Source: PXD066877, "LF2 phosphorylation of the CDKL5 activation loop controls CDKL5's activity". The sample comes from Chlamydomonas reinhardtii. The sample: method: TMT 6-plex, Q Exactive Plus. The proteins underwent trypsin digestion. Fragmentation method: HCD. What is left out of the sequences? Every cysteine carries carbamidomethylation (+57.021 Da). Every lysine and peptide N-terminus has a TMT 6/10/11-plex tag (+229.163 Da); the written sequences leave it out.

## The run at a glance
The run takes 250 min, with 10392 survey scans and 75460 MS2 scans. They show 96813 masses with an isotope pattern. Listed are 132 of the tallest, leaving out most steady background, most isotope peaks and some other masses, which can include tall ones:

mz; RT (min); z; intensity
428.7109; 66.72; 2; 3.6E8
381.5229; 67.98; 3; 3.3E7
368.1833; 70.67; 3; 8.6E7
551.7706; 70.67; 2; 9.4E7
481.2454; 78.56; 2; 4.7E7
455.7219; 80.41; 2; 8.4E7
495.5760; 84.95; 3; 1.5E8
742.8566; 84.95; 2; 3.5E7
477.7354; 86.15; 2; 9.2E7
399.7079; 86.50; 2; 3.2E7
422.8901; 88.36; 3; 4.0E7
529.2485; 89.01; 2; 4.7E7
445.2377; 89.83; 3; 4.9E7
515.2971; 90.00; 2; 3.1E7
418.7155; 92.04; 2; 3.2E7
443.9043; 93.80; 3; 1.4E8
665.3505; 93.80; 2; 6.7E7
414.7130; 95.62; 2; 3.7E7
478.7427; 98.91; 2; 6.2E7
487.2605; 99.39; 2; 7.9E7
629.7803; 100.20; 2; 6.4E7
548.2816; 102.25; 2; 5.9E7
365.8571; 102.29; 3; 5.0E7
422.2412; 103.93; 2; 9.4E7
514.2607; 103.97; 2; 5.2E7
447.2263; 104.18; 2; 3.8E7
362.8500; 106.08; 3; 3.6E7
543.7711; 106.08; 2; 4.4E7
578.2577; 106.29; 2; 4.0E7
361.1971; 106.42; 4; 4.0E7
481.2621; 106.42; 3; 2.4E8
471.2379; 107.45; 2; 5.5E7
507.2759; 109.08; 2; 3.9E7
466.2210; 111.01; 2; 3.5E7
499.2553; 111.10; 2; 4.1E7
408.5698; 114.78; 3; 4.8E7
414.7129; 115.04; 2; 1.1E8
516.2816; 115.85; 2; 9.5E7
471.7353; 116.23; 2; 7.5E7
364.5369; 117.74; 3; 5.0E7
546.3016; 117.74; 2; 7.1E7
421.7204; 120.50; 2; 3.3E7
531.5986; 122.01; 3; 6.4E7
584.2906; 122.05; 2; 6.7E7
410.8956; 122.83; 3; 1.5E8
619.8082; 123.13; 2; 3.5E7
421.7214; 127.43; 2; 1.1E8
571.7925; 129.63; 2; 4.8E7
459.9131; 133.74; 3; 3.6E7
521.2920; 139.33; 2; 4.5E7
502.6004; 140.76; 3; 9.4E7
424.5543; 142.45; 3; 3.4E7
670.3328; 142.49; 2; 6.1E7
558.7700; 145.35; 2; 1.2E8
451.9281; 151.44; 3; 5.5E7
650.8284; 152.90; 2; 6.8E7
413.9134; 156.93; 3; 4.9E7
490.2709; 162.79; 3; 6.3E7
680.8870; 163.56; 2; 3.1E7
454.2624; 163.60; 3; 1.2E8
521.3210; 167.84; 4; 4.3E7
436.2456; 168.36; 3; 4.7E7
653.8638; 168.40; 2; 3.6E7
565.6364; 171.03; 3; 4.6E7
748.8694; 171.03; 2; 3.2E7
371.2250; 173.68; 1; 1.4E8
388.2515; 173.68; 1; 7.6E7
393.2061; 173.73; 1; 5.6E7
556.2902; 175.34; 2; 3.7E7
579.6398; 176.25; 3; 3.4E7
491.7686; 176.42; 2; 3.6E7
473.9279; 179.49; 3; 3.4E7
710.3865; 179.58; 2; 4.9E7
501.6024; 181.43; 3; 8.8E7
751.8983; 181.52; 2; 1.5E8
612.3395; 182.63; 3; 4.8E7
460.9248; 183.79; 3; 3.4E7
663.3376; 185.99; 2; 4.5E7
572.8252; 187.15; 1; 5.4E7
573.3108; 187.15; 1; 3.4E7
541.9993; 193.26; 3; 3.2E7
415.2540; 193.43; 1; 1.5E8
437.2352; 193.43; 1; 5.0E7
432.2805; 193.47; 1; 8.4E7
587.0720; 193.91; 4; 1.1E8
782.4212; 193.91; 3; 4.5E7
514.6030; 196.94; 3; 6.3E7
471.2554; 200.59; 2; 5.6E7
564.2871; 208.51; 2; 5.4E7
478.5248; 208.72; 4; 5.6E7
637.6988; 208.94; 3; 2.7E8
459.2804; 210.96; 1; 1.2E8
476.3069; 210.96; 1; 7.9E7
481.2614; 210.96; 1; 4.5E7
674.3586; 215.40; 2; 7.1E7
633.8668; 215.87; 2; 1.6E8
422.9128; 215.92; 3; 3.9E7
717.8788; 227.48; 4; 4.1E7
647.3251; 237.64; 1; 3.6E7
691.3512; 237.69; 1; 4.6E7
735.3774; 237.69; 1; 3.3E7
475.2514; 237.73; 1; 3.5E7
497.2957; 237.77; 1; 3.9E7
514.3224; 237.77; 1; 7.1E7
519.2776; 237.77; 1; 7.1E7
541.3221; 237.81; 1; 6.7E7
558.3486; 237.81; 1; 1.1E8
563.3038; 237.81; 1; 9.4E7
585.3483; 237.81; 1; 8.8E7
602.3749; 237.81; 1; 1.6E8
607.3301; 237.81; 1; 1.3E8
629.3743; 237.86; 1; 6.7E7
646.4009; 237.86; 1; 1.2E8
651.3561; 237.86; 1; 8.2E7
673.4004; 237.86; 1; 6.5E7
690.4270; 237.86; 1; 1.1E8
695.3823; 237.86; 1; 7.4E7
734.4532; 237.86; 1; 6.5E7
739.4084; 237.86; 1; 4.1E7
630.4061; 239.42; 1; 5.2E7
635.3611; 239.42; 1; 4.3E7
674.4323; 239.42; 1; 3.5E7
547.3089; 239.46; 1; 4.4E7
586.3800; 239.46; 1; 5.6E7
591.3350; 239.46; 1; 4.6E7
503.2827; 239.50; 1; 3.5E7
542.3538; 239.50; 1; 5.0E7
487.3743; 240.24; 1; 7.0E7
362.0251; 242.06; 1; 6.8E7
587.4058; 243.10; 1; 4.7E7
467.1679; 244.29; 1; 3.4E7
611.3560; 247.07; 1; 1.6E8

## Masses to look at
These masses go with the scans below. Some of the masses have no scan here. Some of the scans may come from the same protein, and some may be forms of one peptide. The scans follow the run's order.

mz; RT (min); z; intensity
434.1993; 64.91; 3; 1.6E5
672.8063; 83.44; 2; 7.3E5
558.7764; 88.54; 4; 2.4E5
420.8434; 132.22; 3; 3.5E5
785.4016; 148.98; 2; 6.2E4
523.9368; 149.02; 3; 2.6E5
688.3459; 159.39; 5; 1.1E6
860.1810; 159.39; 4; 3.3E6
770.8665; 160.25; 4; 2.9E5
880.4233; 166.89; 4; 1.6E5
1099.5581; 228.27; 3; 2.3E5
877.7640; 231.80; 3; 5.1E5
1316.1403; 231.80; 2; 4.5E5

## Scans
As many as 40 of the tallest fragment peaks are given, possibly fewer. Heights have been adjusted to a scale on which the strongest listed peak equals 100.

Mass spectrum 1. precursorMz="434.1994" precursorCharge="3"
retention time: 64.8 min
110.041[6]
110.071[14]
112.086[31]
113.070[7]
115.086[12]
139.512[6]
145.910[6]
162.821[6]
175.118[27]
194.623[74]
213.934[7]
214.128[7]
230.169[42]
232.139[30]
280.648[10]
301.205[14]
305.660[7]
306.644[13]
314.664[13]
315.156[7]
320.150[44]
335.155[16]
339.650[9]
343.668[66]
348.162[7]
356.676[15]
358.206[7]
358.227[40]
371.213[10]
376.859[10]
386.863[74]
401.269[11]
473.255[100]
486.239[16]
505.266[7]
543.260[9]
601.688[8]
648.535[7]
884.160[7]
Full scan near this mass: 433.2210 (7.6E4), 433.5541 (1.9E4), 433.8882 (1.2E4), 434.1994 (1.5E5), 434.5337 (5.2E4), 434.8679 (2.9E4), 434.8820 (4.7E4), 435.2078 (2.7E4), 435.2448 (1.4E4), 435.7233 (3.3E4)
Peak labels:
imm(R-NH3) 112.09
y1 175.12
y3^2+ 194.62
y2-H2O 214.13
intact tag 230.17
y2 232.14
y5^2+ 280.65
b1 301.21
y6-H3PO4^2+ 315.16
b2 358.23
y3-NH3 371.21
b3 473.26
y4-NH3 486.24
y5-NH3 543.26
Call: AGDTS(+79.97)GDRGR - likely, 80%; AGDT(+79.97)SGDRGR - long shot, 10%
Source protein: Uncharacterized protein (CHLRE_06g308650v5, A0A2K3DRI4)

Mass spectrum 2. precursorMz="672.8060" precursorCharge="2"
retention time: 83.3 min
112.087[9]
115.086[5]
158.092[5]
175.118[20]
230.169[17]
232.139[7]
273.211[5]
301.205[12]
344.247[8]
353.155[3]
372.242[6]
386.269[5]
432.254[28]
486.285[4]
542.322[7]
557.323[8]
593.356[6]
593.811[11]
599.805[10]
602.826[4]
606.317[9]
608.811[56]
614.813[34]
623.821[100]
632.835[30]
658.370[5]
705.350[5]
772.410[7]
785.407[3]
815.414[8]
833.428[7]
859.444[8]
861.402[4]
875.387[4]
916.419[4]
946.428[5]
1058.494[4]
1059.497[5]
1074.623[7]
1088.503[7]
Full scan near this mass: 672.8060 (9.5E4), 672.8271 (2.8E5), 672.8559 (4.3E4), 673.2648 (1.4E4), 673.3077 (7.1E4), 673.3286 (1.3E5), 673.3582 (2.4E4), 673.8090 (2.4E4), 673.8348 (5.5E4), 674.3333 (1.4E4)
Peak labels:
imm(R-NH3) 112.09
y1-NH3 158.09
y1 175.12
intact tag 230.17
y2 232.14
a1 273.21
b1 301.21
a2 344.25
b2 372.24
b4 486.29
b5 557.32
prec-H3PO4^2+ 623.82
b6 658.37
b8 772.41
b9 859.44
y11-H3PO4 875.39
y12-H3PO4 946.43
Call: AAGGATGGSSS(+79.97)GR - toss-up, 60%; AAGGATGGSS(+79.97)SGR - long shot, 35%; AAGGATGGS(+79.97)SSGR - long shot, 5%
Source protein: Protein FAM221A (CHLRE_03g202337v5, A0A2K3DZL2)

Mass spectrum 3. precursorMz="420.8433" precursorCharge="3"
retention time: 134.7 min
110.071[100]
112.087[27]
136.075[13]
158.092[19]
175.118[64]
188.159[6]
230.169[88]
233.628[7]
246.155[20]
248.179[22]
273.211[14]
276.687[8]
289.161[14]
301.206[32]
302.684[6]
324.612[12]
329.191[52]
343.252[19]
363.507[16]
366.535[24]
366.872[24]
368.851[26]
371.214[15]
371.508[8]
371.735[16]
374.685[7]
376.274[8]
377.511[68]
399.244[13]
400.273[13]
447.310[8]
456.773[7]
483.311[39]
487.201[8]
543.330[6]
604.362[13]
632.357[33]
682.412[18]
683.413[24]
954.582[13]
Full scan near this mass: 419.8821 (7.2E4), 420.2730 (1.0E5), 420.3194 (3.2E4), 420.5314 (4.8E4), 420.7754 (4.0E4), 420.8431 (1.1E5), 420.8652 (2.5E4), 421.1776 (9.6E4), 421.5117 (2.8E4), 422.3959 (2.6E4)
Peak labels: no ion series assigned
Call: no peptide assigned

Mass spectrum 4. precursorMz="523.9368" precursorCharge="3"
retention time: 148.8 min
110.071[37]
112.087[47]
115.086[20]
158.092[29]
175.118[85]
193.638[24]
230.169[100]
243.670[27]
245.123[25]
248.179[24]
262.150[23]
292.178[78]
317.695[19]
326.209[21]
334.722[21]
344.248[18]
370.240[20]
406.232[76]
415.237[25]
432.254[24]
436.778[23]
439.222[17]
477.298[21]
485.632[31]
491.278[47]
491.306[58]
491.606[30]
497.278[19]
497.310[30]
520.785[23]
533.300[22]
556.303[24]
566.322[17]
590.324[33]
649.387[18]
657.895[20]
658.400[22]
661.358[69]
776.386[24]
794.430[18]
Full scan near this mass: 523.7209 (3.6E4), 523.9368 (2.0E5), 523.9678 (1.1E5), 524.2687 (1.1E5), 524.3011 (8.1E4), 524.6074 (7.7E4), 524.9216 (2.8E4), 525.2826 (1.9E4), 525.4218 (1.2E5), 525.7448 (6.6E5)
Peak labels:
imm(R-NH3) 112.09
y1-NH3 158.09
y1 175.12
b1^2+ 193.64
intact tag 230.17
y2-NH3 245.12
y2 262.15
b3-H3PO4^2+ 292.18
b5-H3PO4^2+ 406.23
y4 432.25
prec-H3PO4^3+ 491.28
b8-H3PO4^2+ 520.79
y5 533.30
b9-H3PO4^2+ 556.30
y6 590.32
y7 661.36
y8 776.39
Call: RQS(+79.97)LDAGTAVSR - near certain, 99%
Source protein: Globin-like protein (CHLRE_16g661200v5, A8J8P7)

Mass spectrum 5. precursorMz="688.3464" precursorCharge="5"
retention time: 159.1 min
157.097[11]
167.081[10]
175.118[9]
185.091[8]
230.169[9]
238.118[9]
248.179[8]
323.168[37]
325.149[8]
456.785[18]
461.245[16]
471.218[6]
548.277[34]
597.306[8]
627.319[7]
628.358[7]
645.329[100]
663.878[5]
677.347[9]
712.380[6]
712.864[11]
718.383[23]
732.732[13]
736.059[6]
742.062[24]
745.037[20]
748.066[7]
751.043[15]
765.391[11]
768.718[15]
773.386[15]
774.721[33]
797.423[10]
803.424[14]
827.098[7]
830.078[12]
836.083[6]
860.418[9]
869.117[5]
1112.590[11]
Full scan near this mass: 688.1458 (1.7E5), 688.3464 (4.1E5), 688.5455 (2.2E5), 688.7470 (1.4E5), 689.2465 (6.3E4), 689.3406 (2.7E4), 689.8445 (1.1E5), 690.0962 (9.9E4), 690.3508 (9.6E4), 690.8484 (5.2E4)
Peak labels:
int. PS-CO 157.10
int. PS-H2O 167.08
y1 175.12
int. PS 185.09
intact tag 230.17
y7^2+ 323.17
b4-H3PO4^2+ 456.79
y5 461.25
int. PSASGA 471.22
y6 548.28
b7-H2O^2+ 597.31
y7-H2O 627.32
b9-H3PO4^2+ 628.36
y7 645.33
b10-H3PO4^2+ 663.88
b9^2+ 677.35
b10^2+ 712.86
b18^3+ 751.04
y9 773.39
b19^3+ 774.72
b21^3+ 836.08
y10 860.42
b19-H3PO4^2+ 1112.59
Call: KQQS(+79.97)GGSAAAATDRPQASAPSASGAPSGAASR via the M+1 peak - likely, 75%; KQQSGGS(+79.97)AAAATDRPQASAPSASGAPSGAASR via the M+1 peak - long shot, 15%
Source protein: Uncharacterized protein (CHLRE_06g308650v5, A0A2K3DRI4)

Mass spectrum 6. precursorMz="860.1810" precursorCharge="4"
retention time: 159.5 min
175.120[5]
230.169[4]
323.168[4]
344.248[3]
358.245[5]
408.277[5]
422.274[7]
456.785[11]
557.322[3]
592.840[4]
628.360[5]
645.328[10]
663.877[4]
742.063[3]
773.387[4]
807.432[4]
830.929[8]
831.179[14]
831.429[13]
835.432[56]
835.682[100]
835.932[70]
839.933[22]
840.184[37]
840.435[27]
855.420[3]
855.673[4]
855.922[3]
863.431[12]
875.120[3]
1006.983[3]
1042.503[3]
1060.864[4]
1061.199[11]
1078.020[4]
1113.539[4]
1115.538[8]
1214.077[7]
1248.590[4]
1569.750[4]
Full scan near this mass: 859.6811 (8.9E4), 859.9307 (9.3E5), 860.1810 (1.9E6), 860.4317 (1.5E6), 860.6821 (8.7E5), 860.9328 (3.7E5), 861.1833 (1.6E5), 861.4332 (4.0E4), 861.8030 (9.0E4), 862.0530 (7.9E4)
Peak labels:
y1 175.12
intact tag 230.17
y7^2+ 323.17
b2^2+ 358.25
b3^2+ 422.27
b4-H3PO4^2+ 456.79
b7-H3PO4^2+ 557.32
b8-H3PO4^2+ 592.84
b9-H3PO4^2+ 628.36
y7 645.33
b10-H3PO4^2+ 663.88
y9 773.39
b13-H3PO4^2+ 807.43
prec-H3PO4^4+ 835.43
prec-H3PO4^4+ 13C 835.68
prec-H3PO4^4+ 13C2 835.93
prec-H2O^4+ 855.42
prec-NH3^4+ 855.67
prec-NH3^4+ 13C 855.92
y19^2+ 863.43
y22^2+ 1006.98
y23^2+ 1042.50
y24^2+ 1078.02
y25^2+ 1113.54
y13 1115.54
y28^2+ 1214.08
y29-H3PO4^2+ 1248.59
y18 1569.75
Call: KQQS(+79.97)GGSAAAATDRPQASAPSASGAPSGAASR via the M+1 peak - very likely, 85%
Source protein: Uncharacterized protein (CHLRE_06g308650v5, A0A2K3DRI4)

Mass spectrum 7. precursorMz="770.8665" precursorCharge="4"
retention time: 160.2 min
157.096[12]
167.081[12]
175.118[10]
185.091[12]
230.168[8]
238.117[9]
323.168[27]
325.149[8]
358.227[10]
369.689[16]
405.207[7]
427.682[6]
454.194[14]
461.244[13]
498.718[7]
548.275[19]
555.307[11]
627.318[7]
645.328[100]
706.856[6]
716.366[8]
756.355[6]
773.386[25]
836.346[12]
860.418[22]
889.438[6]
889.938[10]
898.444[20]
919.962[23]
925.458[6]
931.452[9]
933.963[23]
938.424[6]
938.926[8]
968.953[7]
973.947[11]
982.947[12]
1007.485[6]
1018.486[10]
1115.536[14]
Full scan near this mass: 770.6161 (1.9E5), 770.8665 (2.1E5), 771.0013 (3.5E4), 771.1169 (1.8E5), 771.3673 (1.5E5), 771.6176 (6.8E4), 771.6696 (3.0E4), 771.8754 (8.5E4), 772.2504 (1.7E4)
Peak labels:
int. PS-CO 157.10
int. PS-H2O 167.08
y1 175.12
int. PS 185.09
intact tag 230.17
y7^2+ 323.17
b1 358.23
y5 461.24
y6 548.28
b3-H3PO4 555.31
y7-H2O 627.32
y7 645.33
b13-H3PO4^2+ 706.86
y8 716.37
y9-NH3 756.36
y9 773.39
b6-H2O 836.35
y10 860.42
y11 931.45
b18-H3PO4^2+ 933.96
b17-H2O^2+ 938.42
b17-NH3^2+ 938.93
b18-H2O^2+ 973.95
b18^2+ 982.95
y12 1018.49
y13 1115.54
Call: QQS(+79.97)GGSAAAATDRPQASAPSASGAPSGAASR via the M+1 peak - very likely, 85%; QQSGGS(+79.97)AAAATDRPQASAPSASGAPSGAASR via the M+1 peak - long shot, 5%
Source protein: Uncharacterized protein (CHLRE_06g308650v5, A0A2K3DRI4)

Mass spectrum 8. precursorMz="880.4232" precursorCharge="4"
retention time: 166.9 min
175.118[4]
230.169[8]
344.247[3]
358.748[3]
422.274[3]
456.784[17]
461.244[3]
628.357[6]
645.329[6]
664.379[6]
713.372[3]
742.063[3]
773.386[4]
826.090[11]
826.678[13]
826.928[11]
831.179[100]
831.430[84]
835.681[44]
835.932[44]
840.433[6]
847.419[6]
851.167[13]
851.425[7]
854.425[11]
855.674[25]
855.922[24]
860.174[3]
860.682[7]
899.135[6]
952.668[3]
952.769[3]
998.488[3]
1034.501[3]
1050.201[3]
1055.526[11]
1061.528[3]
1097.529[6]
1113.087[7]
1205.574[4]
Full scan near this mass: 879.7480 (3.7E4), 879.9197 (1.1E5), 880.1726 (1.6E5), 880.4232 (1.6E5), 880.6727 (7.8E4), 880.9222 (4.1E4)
Peak labels:
y1 175.12
intact tag 230.17
b3^2+ 422.27
b4-H3PO4^2+ 456.78
y5 461.24
b9-H3PO4^2+ 628.36
y7 645.33
y9 773.39
b13-H2O^2+ 847.42
y19-H3PO4^2+ 854.43
y13-H3PO4 1097.53
Call: KQQS(+79.97)GGSAAAATDRPQASAPSAS(+79.97)GAPSGAASR via the M+2 peak - long shot, 35%; KQQS(+79.97)GGSAAAATDRPQASAPS(+79.97)ASGAPSGAASR via the M+2 peak - long shot, 30%; KQQS(+79.97)GGSAAAATDRPQAS(+79.97)APSASGAPSGAASR via the M+2 peak - long shot, 5%; KQQSGGS(+79.97)AAAATDRPQASAPSAS(+79.97)GAPSGAASR via the M+2 peak - long shot, 5%
Source protein: Uncharacterized protein (CHLRE_06g308650v5, A0A2K3DRI4), if the peptide is right

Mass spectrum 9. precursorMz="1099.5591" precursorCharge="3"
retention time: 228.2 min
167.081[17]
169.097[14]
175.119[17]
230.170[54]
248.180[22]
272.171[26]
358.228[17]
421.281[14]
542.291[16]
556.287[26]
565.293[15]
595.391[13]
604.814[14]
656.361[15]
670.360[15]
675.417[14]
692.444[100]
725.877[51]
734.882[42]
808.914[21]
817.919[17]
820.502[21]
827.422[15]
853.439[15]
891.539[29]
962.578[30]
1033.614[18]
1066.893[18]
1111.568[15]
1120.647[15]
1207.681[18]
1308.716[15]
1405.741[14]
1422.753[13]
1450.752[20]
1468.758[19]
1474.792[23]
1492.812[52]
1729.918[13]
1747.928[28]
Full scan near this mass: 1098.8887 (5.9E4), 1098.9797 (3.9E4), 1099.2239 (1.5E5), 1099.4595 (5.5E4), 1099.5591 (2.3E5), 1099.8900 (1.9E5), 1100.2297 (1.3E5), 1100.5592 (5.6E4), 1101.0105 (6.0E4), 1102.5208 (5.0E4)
Peak labels:
int. AP 169.10
y1 175.12
intact tag 230.17
y2 272.17
b1 358.23
int. PPLL 421.28
b9-H2O^2+ 556.29
b9^2+ 565.29
y5 595.39
b10-H2O^2+ 604.81
b11^2+ 670.36
y6-NH3 675.42
y6 692.44
b12-H2O^2+ 725.88
b12^2+ 734.88
b14-H3PO4^2+ 817.92
y7 820.50
b15-H3PO4^2+ 853.44
y8 891.54
y9 962.58
y10 1033.61
b9-H2O 1111.57
y11 1120.65
y12 1207.68
y13 1308.72
b12-H2O 1450.75
b12 1468.76
y15-H2O 1474.79
y15 1492.81
y18-H3PO4 1729.92
Call: QGSRPGSTEPLEPS(+79.97)APSTSSAAAQPPLLPR via the M+1 peak - likely, 75%; QGS(+79.97)RPGSTEPLEPSAPSTSSAAAQPPLLPR via the M+1 peak - long shot, 10%; QGSRPGS(+79.97)TEPLEPSAPSTSSAAAQPPLLPR via the M+1 peak - long shot, 10%; QGSRPGST(+79.97)EPLEPSAPSTSSAAAQPPLLPR via the M+1 peak - long shot, 5%
Source protein: Uncharacterized protein (CHLRE_06g308650v5, A0A2K3DRI4)

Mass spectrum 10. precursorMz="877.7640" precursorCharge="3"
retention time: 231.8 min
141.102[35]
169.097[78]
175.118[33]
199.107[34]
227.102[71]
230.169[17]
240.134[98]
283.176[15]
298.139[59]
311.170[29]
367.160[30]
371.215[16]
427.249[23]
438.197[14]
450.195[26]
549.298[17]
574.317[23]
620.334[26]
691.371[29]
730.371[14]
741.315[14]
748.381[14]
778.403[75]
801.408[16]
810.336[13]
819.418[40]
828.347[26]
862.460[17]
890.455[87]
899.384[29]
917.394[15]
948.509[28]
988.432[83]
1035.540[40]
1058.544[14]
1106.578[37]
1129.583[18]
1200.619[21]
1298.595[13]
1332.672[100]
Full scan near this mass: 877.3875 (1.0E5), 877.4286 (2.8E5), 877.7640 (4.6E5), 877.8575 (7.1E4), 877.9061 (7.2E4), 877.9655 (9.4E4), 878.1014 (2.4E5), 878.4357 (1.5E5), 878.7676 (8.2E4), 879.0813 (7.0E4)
Peak labels:
int. AP-CO 141.10
int. AP 169.10
y1 175.12
int. PE-CO 199.11
int. PE 227.10
intact tag 230.17
int. AAP 240.13
int. APE 298.14
int. AAPA 311.17
b3-H3PO4 427.25
y5 549.30
b4-H3PO4 574.32
y6 620.33
y7 691.37
b5-H2O 741.32
b6-H3PO4 748.38
y8 778.40
b7-H3PO4 819.42
b6-H2O 828.35
b8-H3PO4 890.46
b7-H2O 899.38
b7 917.39
y10 948.51
b8 988.43
y11 1035.54
b10-H3PO4 1058.54
y12 1106.58
b11-H3PO4 1129.58
b12-H3PO4 1200.62
b12 1298.60
y14 1332.67
Call: GAS(+79.97)FSSAAPAAAPEASAVSAASSSLR via the M+1 peak - near certain, 98%
Source protein: Uncharacterized protein (CHLRE_06g308650v5, A0A2K3DRI4)

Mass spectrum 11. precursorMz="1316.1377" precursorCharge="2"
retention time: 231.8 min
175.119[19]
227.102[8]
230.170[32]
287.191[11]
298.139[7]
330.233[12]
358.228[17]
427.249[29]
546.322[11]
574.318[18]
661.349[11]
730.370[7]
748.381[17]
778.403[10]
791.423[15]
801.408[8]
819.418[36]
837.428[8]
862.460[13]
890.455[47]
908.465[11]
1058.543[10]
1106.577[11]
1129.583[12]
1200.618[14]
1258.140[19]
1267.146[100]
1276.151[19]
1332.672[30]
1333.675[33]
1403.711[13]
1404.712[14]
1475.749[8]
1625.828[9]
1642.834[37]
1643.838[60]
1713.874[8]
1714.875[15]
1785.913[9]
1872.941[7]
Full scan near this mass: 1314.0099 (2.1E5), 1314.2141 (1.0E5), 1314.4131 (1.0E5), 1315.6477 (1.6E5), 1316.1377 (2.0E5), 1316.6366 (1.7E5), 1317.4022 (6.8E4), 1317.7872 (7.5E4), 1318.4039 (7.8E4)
Peak labels:
y1 175.12
int. PE 227.10
intact tag 230.17
b1 287.19
int. APE 298.14
a2 330.23
b2 358.23
b3-H3PO4 427.25
b4-H3PO4 574.32
b5-H3PO4 661.35
b6-H3PO4 748.38
y8 778.40
b7-H3PO4 819.42
b8-H3PO4 890.46
b10-H3PO4 1058.54
y12 1106.58
b11-H3PO4 1129.58
b12-H3PO4 1200.62
y14 1332.67
y14 13C 1333.68
y15 1403.71
y15 13C 1404.71
y18 1642.83
y18 13C 1643.84
y19 1713.87
y19 13C 1714.88
Call: GAS(+79.97)FSSAAPAAAPEASAVSAASSSLR via the M+1 peak - very likely, 95%
Source protein: Uncharacterized protein (CHLRE_06g308650v5, A0A2K3DRI4)

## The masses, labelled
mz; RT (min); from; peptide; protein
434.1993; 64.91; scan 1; AGDTS(+79.97)GDRGR (site uncertain); Uncharacterized protein (A0A2K3DRI4)
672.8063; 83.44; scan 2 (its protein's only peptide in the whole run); AAGGATGGSSS(+79.97)GR (site uncertain); Protein FAM221A (A0A2K3DZL2) (rests on one peptide)
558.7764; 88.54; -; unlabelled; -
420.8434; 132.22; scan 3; unlabelled; -
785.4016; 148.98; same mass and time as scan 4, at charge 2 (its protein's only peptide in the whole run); RQS(+79.97)LDAGTAVSR; Globin-like protein (A8J8P7) (rests on one peptide)
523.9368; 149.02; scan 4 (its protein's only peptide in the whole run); RQS(+79.97)LDAGTAVSR; Globin-like protein (A8J8P7) (rests on one peptide)
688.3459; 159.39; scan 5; KQQS(+79.97)GGSAAAATDRPQASAPSASGAPSGAASR via the M+1 peak (site uncertain); Uncharacterized protein (A0A2K3DRI4)
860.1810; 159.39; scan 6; KQQS(+79.97)GGSAAAATDRPQASAPSASGAPSGAASR via the M+1 peak; Uncharacterized protein (A0A2K3DRI4)
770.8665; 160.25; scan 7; QQS(+79.97)GGSAAAATDRPQASAPSASGAPSGAASR via the M+1 peak (site uncertain); Uncharacterized protein (A0A2K3DRI4)
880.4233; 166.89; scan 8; KQQS(+79.97)GGSAAAATDRPQASAPSAS(+79.97)GAPSGAASR via the M+2 peak (only a guess); Uncharacterized protein (A0A2K3DRI4), if the peptide is right
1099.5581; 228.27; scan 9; QGSRPGSTEPLEPS(+79.97)APSTSSAAAQPPLLPR via the M+1 peak (site uncertain); Uncharacterized protein (A0A2K3DRI4)
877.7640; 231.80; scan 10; GAS(+79.97)FSSAAPAAAPEASAVSAASSSLR via the M+1 peak; Uncharacterized protein (A0A2K3DRI4)
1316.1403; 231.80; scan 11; GAS(+79.97)FSSAAPAAAPEASAVSAASSSLR via the M+1 peak; Uncharacterized protein (A0A2K3DRI4)

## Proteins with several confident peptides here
- Scans 1, 5, 6, 7, 9, 10 and 11: 5 peptides of Uncharacterized protein (CHLRE_06g308650v5, A0A2K3DRI4). These scans cover residues 336-393, 415-444 and 618-627 of its 940 residues. Scan 8 may belong here too.